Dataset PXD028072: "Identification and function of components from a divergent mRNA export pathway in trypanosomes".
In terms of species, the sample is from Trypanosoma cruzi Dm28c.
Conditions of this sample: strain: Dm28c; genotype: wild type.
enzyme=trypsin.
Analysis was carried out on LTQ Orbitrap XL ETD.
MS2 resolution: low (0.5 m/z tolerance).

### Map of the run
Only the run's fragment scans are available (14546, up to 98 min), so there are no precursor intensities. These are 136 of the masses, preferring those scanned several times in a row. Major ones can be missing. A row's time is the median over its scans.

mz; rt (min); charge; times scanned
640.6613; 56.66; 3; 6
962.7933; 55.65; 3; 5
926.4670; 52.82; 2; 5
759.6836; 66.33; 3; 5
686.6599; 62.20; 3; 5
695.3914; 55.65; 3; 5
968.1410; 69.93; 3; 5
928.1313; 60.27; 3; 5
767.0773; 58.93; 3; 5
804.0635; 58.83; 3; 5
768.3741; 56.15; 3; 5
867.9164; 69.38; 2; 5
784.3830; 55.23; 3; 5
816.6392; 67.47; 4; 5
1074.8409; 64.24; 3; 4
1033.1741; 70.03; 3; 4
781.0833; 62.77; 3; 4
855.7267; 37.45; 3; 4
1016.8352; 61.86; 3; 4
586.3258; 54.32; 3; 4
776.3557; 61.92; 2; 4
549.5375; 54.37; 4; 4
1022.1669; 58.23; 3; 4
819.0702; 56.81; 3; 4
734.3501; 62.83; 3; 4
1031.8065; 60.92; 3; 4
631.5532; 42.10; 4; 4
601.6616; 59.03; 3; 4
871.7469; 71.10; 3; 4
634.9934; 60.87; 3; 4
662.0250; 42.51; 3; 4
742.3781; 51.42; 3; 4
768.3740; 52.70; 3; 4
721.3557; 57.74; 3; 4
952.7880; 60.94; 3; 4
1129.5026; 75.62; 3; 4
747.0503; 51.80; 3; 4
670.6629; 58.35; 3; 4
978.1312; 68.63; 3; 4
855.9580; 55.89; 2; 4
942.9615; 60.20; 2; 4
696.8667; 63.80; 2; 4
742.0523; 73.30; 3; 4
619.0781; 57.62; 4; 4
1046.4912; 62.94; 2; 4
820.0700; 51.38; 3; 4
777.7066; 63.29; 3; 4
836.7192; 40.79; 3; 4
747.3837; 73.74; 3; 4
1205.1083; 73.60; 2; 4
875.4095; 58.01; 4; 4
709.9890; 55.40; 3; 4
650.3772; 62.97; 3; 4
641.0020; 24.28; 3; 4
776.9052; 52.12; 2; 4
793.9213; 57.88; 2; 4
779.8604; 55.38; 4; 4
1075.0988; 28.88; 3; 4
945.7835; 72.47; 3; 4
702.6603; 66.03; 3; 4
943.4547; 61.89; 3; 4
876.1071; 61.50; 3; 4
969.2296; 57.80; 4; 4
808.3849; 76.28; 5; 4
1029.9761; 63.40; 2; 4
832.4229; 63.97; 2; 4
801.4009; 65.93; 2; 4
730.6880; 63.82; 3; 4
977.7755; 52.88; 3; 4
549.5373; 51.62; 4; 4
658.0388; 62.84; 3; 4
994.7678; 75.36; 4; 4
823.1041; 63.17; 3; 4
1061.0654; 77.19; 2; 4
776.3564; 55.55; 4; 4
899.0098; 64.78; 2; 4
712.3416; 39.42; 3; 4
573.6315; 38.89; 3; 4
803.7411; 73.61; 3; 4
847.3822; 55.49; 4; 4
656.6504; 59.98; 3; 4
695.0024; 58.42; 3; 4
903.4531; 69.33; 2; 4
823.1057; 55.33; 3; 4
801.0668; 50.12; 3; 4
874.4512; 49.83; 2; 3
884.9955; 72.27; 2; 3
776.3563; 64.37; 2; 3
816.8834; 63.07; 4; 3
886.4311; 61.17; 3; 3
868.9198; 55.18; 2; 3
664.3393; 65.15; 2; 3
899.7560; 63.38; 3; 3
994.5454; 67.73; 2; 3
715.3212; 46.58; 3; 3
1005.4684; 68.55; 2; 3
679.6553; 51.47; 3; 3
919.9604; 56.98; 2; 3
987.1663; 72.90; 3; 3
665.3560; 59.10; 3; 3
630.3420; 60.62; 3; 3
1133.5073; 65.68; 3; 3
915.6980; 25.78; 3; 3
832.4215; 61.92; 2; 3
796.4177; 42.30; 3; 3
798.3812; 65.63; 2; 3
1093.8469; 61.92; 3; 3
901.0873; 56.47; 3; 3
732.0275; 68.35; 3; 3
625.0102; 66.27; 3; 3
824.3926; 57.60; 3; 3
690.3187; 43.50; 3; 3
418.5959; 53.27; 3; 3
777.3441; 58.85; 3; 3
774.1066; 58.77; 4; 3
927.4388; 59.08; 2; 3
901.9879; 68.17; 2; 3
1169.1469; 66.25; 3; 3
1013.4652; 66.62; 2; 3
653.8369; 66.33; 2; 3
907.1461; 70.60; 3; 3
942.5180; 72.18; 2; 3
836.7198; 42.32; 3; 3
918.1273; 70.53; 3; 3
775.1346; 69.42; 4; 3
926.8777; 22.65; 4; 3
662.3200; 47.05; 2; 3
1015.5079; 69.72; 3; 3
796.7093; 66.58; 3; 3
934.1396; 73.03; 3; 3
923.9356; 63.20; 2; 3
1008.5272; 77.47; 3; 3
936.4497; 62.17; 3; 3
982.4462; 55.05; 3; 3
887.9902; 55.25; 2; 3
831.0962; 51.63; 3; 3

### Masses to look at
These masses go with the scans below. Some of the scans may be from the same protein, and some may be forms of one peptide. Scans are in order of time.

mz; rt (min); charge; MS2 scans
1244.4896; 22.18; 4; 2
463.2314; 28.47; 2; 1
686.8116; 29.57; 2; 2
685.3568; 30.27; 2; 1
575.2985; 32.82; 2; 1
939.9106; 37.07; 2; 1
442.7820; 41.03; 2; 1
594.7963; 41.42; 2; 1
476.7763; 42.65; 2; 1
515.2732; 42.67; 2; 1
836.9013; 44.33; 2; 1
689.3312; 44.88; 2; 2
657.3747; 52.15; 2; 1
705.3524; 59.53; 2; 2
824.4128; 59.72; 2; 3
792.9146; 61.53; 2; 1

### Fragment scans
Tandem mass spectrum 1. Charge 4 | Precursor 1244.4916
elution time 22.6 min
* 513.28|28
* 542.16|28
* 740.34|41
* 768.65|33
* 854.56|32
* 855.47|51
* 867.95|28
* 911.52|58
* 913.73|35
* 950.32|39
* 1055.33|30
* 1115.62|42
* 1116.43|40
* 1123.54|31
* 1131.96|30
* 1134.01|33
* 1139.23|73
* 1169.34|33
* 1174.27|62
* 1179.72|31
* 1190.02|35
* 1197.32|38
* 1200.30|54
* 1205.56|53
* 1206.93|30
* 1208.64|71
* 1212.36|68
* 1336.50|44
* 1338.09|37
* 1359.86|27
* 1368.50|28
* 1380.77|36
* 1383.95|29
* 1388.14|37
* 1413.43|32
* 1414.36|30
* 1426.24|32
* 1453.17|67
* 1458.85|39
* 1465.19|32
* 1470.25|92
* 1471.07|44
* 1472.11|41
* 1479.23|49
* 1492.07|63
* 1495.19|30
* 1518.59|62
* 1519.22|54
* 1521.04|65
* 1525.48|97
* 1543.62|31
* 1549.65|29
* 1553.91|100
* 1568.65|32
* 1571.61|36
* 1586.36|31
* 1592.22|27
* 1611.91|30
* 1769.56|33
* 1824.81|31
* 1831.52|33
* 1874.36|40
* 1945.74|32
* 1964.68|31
Sequence: unknown

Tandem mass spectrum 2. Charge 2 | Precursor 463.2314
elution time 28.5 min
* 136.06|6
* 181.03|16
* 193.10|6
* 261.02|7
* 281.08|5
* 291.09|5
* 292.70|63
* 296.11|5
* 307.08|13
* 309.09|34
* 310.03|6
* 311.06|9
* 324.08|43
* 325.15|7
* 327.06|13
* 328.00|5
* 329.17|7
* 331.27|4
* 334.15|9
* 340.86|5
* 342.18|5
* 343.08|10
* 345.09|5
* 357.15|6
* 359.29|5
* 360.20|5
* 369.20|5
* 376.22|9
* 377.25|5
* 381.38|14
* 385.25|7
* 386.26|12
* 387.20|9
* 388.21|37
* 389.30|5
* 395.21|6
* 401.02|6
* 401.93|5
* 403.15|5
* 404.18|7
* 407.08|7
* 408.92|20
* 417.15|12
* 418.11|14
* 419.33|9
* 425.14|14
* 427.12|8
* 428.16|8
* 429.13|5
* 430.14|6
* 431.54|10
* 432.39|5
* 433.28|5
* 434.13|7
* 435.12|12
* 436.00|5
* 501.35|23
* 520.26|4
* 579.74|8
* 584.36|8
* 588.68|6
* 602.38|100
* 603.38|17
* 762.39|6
Sequence: YC[+57.0215]TLGGVR, probability 99%
Protein: Cathepsin B-like protease (tccb, O61066)
Explained peaks: 292.70 y6-H2O^2, 296.11 a2, 307.08 b2-NH3, 324.08 b2, 331.27 y3, 388.21 y4, 389.30 y4 13C, 407.08 b3-H2O, 425.14 b3, 501.35 y5, 520.26 b4-H2O, 584.36 y6-H2O, 602.38 y6, 603.38 y6 13C, 762.39 y7

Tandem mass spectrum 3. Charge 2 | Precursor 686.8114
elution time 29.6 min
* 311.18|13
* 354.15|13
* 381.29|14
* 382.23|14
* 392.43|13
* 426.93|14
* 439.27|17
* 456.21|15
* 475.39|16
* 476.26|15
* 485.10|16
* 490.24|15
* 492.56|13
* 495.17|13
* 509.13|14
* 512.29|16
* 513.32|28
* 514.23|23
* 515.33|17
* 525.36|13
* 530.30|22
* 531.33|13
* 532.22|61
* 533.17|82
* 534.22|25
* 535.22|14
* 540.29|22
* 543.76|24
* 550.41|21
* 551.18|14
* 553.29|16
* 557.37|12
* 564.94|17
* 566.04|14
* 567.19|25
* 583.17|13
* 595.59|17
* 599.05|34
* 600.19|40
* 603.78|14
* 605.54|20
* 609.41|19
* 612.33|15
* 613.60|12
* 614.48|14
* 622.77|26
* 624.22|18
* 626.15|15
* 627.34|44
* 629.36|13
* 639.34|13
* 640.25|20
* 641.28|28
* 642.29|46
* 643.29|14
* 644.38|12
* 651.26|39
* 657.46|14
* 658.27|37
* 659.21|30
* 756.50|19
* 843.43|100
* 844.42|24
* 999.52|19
Sequence: GAMNGVSESTYTR, probability 99%
Protein: Calpain-like cysteine peptidase (TCDM_09423, V5BEL3)
Explained peaks: 439.27 y3, 512.29 b6-H2O, 530.30 b6, 540.29 y4, 557.37 y10^2, 622.77 y11^2, 627.34 y5, 658.27 y12^2, 756.50 y6, 843.43 y7, 844.42 y7 13C, 999.52 y9

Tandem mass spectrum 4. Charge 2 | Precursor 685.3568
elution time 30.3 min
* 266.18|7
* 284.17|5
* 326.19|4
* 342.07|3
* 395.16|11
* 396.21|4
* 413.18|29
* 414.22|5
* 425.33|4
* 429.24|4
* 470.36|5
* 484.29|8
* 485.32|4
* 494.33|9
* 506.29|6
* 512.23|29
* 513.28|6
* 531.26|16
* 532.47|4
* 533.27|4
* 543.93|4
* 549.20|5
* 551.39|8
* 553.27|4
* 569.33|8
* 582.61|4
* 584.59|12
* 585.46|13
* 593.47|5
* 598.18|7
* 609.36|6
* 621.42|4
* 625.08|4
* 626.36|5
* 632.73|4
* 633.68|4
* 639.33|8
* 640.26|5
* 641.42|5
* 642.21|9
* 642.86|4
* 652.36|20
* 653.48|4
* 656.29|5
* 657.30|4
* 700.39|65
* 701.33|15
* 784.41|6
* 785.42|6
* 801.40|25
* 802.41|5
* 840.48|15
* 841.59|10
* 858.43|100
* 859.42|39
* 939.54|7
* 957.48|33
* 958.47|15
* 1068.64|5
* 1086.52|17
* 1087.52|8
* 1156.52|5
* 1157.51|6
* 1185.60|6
Sequence: SPVEVGTPNSQVR, probability 99%
Protein: Calpain-like cysteine peptidase (TCDM_09423, V5BEL3)
Explained peaks: 266.18 b3-H2O, 284.17 b3, 395.16 b4-H2O, 396.21 b4-H2O 13C, 413.18 b4, 414.22 b4 13C, 484.29 a5, 494.33 b5-H2O, 512.23 b5, 513.28 b5 13C, 543.93 y10^2, 551.39 b6-H2O, 569.33 b6, 593.47 y11^2, 652.36 b7-H2O, 653.48 b7-H2O 13C, 700.39 y6, 701.33 y6 13C, 784.41 y7-NH3, 801.40 y7, 802.41 y7 13C, 840.48 y8-H2O, 841.59 y8-H2O 13C, 858.43 y8, 859.42 y8 13C, 939.54 y9-H2O, 957.48 y9, 958.47 y9 13C, 1086.52 y10, 1087.52 y10 13C, 1185.60 y11

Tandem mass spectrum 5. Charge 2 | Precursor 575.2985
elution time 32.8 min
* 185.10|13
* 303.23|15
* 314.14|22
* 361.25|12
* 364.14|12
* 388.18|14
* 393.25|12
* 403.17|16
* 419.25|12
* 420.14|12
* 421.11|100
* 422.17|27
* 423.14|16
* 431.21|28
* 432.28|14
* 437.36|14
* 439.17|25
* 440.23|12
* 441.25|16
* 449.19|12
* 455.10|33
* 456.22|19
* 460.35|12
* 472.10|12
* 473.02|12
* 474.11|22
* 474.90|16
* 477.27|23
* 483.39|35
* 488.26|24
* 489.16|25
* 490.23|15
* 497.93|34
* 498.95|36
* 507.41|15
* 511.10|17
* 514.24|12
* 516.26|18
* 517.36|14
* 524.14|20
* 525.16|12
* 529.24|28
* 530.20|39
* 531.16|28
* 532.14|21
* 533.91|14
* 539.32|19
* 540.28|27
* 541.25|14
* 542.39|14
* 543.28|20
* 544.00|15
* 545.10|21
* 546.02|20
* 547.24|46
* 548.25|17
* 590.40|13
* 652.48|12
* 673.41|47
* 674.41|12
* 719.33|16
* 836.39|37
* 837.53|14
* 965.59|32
Sequence: AIEYIEQQR, probability 99%
Protein: Uncharacterized protein (TCDM_02058, V5B747)
Explained peaks: 185.10 b2, 303.23 y2, 314.14 b3, 431.21 y3, 477.27 b4, 483.39 y7^2, 543.28 y4-NH3, 590.40 b5, 673.41 y5, 674.41 y5 13C, 719.33 b6, 836.39 y6, 837.53 y6 13C, 965.59 y7

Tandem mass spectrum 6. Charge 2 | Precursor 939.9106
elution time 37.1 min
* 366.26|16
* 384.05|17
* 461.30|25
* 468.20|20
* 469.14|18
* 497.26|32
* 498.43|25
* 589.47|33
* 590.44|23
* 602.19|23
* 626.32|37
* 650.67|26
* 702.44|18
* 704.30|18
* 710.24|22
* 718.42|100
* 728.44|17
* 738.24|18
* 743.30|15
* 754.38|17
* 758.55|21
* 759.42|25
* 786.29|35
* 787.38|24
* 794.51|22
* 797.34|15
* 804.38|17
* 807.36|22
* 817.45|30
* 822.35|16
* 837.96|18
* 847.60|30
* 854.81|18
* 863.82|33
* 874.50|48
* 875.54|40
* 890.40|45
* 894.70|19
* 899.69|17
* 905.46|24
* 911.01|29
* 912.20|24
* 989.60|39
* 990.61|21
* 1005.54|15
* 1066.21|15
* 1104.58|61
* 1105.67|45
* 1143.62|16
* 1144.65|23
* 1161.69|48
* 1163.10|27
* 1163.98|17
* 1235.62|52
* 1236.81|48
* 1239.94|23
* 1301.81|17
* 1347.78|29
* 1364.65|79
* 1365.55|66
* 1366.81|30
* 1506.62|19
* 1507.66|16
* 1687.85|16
Sequence: ADNTIEMDDGVEQSGAAR, probability 99%
Protein: Putative retrotransposon hot spot (RHS) protein (C4B63_403g6, A0A2V2UFS7)
Explained peaks: 461.30 y5, 497.26 b5-H2O, 589.47 y6, 626.32 b6-H2O, 718.42 y7, 817.45 y8, 837.96 y16-H2O^2, 874.50 y9, 890.40 b8, 989.60 y10, 990.61 y10 13C, 1005.54 b9, 1104.58 y11, 1105.67 y11 13C, 1143.62 b11-H2O, 1161.69 b11, 1235.62 y12, 1236.81 y12 13C, 1364.65 y13, 1365.55 y13 13C

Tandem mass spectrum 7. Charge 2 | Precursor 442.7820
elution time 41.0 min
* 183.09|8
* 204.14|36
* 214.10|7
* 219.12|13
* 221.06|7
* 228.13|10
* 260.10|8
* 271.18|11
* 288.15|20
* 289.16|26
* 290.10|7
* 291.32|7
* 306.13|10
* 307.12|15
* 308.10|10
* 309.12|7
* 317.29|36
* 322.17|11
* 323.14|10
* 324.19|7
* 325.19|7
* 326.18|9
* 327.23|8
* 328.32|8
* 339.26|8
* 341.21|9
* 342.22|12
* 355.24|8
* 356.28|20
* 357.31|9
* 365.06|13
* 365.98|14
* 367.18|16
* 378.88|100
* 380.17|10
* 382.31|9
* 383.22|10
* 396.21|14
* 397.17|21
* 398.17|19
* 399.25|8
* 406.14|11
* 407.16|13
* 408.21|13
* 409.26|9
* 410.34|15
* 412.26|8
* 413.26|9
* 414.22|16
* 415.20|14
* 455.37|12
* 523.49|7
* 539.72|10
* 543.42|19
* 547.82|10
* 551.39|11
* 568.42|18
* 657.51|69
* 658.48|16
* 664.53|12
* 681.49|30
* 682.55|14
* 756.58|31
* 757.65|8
Sequence: GAVNIIIGK, probability 99%
Protein: Putative retrotransposon hot spot (RHS) protein (C4B63_403g6, A0A2V2UFS7)
Explained peaks: 204.14 y2, 228.13 b3, 317.29 y3, 342.22 b4, 378.88 y7^2, 412.26 y4-H2O, 455.37 b5, 543.42 y5, 551.39 b6-NH3, 568.42 b6, 657.51 y6, 658.48 y6 13C, 681.49 b7, 682.55 b7 13C, 756.58 y7, 757.65 y7 13C

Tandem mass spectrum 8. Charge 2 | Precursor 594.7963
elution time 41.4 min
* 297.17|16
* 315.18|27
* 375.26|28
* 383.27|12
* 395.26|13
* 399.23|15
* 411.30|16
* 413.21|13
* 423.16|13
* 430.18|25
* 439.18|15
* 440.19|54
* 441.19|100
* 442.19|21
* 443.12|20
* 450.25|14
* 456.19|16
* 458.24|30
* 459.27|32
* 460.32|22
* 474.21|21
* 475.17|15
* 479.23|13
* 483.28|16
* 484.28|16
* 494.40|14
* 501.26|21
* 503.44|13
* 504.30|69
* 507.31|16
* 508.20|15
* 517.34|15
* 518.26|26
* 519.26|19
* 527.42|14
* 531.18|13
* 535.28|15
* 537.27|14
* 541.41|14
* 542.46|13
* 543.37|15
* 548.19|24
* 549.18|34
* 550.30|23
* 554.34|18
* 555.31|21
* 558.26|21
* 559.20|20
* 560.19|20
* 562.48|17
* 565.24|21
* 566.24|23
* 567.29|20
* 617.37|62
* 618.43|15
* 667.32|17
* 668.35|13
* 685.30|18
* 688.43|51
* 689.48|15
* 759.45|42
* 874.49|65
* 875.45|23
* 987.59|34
Sequence: NSLDAALEEAR, probability 99%
Protein: Putative retrotransposon hot spot (RHS) protein (C4B63_403g6, A0A2V2UFS7)
Explained peaks: 297.17 b3-H2O, 315.18 b3, 375.26 y3, 413.21 b4-NH3, 430.18 b4, 483.28 b5-H2O, 484.28 b5-NH3, 494.40 y9^2, 501.26 b5, 504.30 y4, 554.34 b6-H2O, 555.31 b6-NH3, 617.37 y5, 618.43 y5 13C, 685.30 b7, 688.43 y6, 689.48 y6 13C, 759.45 y7, 874.49 y8, 875.45 y8 13C, 987.59 y9

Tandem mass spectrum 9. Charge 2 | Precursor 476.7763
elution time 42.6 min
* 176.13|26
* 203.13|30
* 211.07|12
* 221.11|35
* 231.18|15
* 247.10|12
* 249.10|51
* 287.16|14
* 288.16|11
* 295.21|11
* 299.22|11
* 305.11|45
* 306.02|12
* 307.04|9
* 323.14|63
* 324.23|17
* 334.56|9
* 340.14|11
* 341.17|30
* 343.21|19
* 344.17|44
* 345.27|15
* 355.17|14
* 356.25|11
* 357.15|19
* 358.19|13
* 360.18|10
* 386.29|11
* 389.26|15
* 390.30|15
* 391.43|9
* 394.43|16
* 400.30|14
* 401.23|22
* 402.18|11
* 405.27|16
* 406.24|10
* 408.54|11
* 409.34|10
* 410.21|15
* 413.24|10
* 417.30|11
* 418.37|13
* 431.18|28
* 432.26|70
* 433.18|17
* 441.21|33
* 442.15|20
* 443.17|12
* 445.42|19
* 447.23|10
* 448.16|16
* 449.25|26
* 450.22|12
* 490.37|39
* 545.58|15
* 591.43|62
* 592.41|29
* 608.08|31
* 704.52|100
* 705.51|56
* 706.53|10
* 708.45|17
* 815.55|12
Sequence: FTLTTTIR, probability 99%
Protein: Putative retrotransposon hot spot (RHS) protein (C4B63_403g6, A0A2V2UFS7)
Explained peaks: 221.11 a2, 231.18 b2-H2O, 249.10 b2, 344.17 b3-H2O, 389.26 y3, 490.37 y4, 591.43 y5, 592.41 y5 13C, 704.52 y6, 705.51 y6 13C

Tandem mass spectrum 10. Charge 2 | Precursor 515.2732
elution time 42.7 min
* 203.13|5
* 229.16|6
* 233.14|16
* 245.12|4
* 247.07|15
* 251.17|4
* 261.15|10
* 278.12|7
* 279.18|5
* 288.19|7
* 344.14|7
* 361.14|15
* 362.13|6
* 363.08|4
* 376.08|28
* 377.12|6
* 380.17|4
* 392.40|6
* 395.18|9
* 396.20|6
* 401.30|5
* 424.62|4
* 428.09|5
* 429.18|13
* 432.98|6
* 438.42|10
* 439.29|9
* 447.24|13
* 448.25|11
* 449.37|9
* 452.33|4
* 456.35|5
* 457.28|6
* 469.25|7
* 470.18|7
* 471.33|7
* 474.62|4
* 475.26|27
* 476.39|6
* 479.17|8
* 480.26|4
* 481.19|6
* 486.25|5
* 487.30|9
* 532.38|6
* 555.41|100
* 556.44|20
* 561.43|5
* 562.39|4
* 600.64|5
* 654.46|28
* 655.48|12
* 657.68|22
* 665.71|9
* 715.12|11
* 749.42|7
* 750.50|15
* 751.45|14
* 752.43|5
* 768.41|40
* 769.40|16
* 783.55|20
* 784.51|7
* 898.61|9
Sequence: MDEVGPILR, probability 95%
Protein: Putative retrotransposon hot spot (RHS) protein (C4B63_403g6, A0A2V2UFS7)
Explained peaks: 229.16 b2-H2O, 247.07 b2, 288.19 y2, 376.08 b3, 377.12 b3 13C, 401.30 y3, 447.24 a4, 457.28 b4-H2O, 475.26 b4, 476.39 b4 13C, 532.38 b5, 555.41 y5, 556.44 y5 13C, 654.46 y6, 655.48 y6 13C, 783.55 y7, 784.51 y7 13C, 898.61 y8

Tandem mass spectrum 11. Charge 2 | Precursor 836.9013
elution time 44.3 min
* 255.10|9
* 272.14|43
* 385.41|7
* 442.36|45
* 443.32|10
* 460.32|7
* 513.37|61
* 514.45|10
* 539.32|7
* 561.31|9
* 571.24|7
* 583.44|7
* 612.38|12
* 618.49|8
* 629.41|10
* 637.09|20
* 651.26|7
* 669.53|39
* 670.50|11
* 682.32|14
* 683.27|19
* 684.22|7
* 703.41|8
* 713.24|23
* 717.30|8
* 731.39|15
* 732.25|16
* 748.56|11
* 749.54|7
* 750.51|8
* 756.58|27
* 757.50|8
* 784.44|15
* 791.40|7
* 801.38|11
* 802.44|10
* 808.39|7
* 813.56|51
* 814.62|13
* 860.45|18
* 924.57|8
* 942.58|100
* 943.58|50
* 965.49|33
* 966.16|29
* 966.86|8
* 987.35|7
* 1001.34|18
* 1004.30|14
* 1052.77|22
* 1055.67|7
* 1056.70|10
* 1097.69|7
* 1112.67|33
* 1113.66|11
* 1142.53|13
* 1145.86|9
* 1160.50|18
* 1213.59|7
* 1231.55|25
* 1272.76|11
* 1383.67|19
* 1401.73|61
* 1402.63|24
Sequence: GVDEC[+57.0215]GIEGSGVAGIPR, probability 99%
Protein: Cathepsin B-like protease (tccb, O61066)
Explained peaks: 272.14 b3 or y2, 385.41 y3, 442.36 y4, 443.32 y4 13C, 513.37 y5, 514.45 y5 13C, 561.31 b5, 612.38 y6, 637.09 y13^2, 669.53 y7, 670.50 y7 13C, 703.41 a7, 731.39 b7, 756.58 y8, 757.50 y8 13C, 808.39 y16^2, 813.56 y9, 814.62 y9 13C, 860.45 b8, 924.57 y10-H2O, 942.58 y10, 943.58 y10 13C, 1055.67 y11, 1112.67 y12, 1113.66 y12 13C, 1142.53 b12-H2O, 1160.50 b12, 1213.59 b13-H2O, 1231.55 b13, 1272.76 y13, 1383.67 b15-H2O, 1401.73 y14, 1402.63 y14 13C

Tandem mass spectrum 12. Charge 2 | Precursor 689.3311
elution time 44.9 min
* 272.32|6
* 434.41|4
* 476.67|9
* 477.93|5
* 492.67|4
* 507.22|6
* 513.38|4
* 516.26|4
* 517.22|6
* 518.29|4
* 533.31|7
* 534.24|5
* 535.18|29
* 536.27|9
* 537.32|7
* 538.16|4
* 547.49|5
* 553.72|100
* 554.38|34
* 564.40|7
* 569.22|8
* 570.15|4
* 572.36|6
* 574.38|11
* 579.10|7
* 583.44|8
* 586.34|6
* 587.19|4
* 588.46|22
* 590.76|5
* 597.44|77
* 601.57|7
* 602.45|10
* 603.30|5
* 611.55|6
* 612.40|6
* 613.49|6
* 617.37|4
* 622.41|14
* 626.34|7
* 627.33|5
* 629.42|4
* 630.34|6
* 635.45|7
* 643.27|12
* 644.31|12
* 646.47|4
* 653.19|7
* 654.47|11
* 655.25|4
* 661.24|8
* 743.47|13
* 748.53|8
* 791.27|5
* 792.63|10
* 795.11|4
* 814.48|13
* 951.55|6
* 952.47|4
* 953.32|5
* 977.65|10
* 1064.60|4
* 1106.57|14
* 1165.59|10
Sequence: ALSPGC[+57.0215]GIFDNAR, probability 95%
Protein: Calpain-like cysteine peptidase (TCDM_09423, V5BEL3)
Explained peaks: 272.32 b3, 476.67 y8^2, 553.72 y10^2, 586.34 b6, 588.46 y11-H2O^2, 597.44 y11^2, 622.41 y5, 643.27 b7, 792.63 y7, 1106.57 y10

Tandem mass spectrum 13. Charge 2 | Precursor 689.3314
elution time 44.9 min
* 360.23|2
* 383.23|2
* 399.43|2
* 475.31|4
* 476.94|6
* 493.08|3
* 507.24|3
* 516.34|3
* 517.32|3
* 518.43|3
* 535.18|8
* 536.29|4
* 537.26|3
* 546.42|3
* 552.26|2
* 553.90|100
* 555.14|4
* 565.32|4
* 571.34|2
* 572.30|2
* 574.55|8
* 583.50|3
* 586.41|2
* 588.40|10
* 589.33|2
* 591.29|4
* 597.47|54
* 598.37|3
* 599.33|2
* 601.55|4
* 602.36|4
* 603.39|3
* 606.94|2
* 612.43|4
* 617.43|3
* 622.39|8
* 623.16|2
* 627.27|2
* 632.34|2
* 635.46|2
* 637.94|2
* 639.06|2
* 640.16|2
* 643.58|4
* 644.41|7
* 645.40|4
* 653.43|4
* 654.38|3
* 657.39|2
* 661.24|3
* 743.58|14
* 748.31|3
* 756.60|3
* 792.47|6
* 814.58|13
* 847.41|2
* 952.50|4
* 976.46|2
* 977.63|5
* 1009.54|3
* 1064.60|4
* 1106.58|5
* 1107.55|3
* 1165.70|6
The same precursor as scan 12 and at about the same time. The peaks in common include that scan's b6, y5, y7, y10, y10^2 and y11^2.
Sequence: ALSPGC[+57.0215]GIFDNAR, probability 99%
Protein: Calpain-like cysteine peptidase (TCDM_09423, V5BEL3)
Explained peaks: 360.23 y3, 475.31 y4, 553.90 y10^2, 586.41 b6, 588.40 y11-H2O^2, 597.47 y11^2, 622.39 y5, 792.47 y7, 952.50 y8, 1009.54 y9, 1106.58 y10, 1107.55 y10 13C

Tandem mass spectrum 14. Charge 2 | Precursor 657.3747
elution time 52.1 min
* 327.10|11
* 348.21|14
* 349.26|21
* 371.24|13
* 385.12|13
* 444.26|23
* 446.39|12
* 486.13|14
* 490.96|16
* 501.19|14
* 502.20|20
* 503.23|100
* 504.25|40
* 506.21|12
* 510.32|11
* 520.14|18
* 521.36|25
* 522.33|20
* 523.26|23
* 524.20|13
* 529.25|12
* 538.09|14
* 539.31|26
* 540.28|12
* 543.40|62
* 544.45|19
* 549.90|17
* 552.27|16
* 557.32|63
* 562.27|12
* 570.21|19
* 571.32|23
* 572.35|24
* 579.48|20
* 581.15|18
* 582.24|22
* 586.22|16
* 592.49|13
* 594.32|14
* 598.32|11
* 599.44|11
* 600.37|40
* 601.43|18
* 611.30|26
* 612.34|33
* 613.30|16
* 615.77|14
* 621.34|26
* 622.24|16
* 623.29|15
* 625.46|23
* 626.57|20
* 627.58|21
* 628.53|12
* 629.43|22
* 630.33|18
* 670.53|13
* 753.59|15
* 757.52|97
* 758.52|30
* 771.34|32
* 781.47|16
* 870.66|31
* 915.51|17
Sequence: DTVQIITPSALR, probability 80%
Protein: Peptidase (TCDM_09728, V5BDV9), if the peptide is right
Explained peaks: 444.26 b4, 446.39 y4, 539.31 b5-H2O, 543.40 y5, 544.45 y5 13C, 557.32 b5, 757.52 y7, 758.52 y7 13C, 771.34 b7, 870.66 y8

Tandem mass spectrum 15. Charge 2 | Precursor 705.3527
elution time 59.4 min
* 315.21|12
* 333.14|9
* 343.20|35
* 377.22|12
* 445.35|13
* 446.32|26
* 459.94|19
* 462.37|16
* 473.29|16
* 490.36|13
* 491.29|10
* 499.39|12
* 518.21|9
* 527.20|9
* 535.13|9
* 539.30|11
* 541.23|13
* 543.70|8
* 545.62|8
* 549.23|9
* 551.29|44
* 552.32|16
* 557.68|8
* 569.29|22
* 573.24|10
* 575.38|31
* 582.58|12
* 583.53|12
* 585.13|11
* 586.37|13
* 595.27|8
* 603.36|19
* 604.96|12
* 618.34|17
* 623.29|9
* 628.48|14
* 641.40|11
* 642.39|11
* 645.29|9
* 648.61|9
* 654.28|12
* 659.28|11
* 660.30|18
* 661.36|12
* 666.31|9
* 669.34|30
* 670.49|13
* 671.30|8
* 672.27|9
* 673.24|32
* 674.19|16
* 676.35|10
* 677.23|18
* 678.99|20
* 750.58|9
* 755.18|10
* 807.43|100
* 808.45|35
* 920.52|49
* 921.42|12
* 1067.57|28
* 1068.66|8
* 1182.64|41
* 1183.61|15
Sequence: LNDFLTMELEGK, probability 98%
Protein: Putative retrotransposon hot spot (RHS) protein (C4B63_403g6, A0A2V2UFS7)
Explained peaks: 315.21 a3 or y3-H2O, 333.14 y3, 343.20 b3, 446.32 y4, 462.37 a4, 473.29 b4-NH3, 490.36 b4, 575.38 y5, 586.37 b5-NH3, 603.36 b5, 807.43 y7, 808.45 y7 13C, 920.52 y8, 921.42 y8 13C, 1067.57 y9, 1068.66 y9 13C, 1182.64 y10, 1183.61 y10 13C

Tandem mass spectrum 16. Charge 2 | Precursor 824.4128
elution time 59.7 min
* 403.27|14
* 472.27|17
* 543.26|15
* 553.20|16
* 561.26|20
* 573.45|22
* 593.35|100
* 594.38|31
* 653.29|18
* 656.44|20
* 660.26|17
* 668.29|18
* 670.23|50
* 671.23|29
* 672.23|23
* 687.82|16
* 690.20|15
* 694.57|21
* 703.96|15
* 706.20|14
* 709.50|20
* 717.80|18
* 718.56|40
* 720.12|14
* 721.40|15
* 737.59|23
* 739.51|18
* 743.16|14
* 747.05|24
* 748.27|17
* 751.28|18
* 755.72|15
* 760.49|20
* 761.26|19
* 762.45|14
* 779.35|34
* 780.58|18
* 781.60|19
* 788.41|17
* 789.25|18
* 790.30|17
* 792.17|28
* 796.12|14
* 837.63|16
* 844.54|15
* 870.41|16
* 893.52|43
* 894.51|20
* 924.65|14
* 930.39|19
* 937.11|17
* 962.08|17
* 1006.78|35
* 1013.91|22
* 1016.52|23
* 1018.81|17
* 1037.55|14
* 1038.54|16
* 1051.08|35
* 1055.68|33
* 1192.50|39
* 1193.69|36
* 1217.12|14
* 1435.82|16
Sequence: IVGWGELNGEPYWK, probability 99%
Protein: Cathepsin B-like protease (tccb, O61066)
Explained peaks: 593.35 y4, 594.38 y4 13C, 718.56 y12^2, 737.59 b7-H2O, 779.35 y6, 893.52 y7, 894.51 y7 13C, 1006.78 y8, 1037.55 b10-H2O, 1038.54 b10-NH3, 1055.68 b10, 1192.50 y10, 1193.69 y10 13C, 1435.82 y12

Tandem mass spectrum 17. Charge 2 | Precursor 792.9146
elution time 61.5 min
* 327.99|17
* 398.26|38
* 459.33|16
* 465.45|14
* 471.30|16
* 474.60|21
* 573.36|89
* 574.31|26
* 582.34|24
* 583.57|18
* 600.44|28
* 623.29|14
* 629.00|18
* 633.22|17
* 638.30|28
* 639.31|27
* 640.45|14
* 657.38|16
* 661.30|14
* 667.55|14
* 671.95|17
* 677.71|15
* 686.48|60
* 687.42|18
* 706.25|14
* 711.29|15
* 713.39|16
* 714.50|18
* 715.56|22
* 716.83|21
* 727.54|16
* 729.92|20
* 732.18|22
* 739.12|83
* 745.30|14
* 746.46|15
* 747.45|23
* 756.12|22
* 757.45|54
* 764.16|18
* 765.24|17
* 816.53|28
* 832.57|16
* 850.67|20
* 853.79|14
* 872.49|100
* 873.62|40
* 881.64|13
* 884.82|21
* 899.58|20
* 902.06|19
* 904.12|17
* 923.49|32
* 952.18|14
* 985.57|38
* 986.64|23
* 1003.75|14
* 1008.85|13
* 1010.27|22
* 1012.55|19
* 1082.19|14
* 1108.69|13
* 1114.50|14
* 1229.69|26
Sequence: EILDEIDALNNGIR, probability 99%
Protein: Uncharacterized protein (TCDM_02058, V5B747)
Explained peaks: 459.33 y4, 471.30 b4, 573.36 y5, 574.31 y5 13C, 582.34 b5-H2O, 600.44 b5, 671.95 y12^2, 686.48 y6, 687.42 y6 13C, 713.39 b6, 757.45 y7, 872.49 y8, 873.62 y8 13C, 899.58 b8, 985.57 y9, 986.64 y9 13C, 1012.55 b9, 1108.69 b10-H2O, 1114.50 y10, 1229.69 y11

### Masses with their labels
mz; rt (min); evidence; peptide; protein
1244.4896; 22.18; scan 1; no label; -
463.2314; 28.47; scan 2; YC[+57.0215]TLGGVR; tccb
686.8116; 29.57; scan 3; GAMNGVSESTYTR; Calpain-like cysteine peptidase (V5BEL3)
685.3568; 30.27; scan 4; SPVEVGTPNSQVR; Calpain-like cysteine peptidase (V5BEL3)
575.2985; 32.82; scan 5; AIEYIEQQR; Uncharacterized protein (V5B747)
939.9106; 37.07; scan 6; ADNTIEMDDGVEQSGAAR; Putative retrotransposon hot spot (RHS) protein (A0A2V2UFS7)
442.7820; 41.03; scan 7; GAVNIIIGK; Putative retrotransposon hot spot (RHS) protein (A0A2V2UFS7)
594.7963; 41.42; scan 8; NSLDAALEEAR; Putative retrotransposon hot spot (RHS) protein (A0A2V2UFS7)
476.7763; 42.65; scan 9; FTLTTTIR; Putative retrotransposon hot spot (RHS) protein (A0A2V2UFS7)
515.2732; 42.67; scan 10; MDEVGPILR; Putative retrotransposon hot spot (RHS) protein (A0A2V2UFS7)
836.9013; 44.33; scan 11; GVDEC[+57.0215]GIEGSGVAGIPR; tccb
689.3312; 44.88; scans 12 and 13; ALSPGC[+57.0215]GIFDNAR; Calpain-like cysteine peptidase (V5BEL3)
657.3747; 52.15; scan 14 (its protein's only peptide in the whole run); DTVQIITPSALR (uncertain); Peptidase (V5BDV9), if the peptide is right (rests on one peptide)
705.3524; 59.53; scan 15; LNDFLTMELEGK; Putative retrotransposon hot spot (RHS) protein (A0A2V2UFS7)
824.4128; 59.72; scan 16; IVGWGELNGEPYWK; tccb
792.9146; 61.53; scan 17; EILDEIDALNNGIR; Uncharacterized protein (V5B747)

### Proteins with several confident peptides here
- Scans 2, 11 and 16: 3 peptides of Cathepsin B-like protease (tccb, O61066). These scans cover residues 133-140, 282-295 and 315-331 of its 333 residues.
- Scans 3, 4, 12 and 13: 3 peptides of Calpain-like cysteine peptidase (TCDM_09423, V5BEL3). These scans cover residues 403-415, 629-641 and 646-658 of its 692 residues.
- Scans 5 and 17: 2 peptides of Uncharacterized protein (TCDM_02058, V5B747). These scans cover residues 194-207 and 413-421 of its 451 residues.
- Scans 6, 7, 8, 9, 10 and 15: 6 peptides of Putative retrotransposon hot spot (RHS) protein (C4B63_403g6, A0A2V2UFS7). These scans cover residues 199-206, 221-232, 317-327, 380-397, 613-621 and 738-746 of its 940 residues.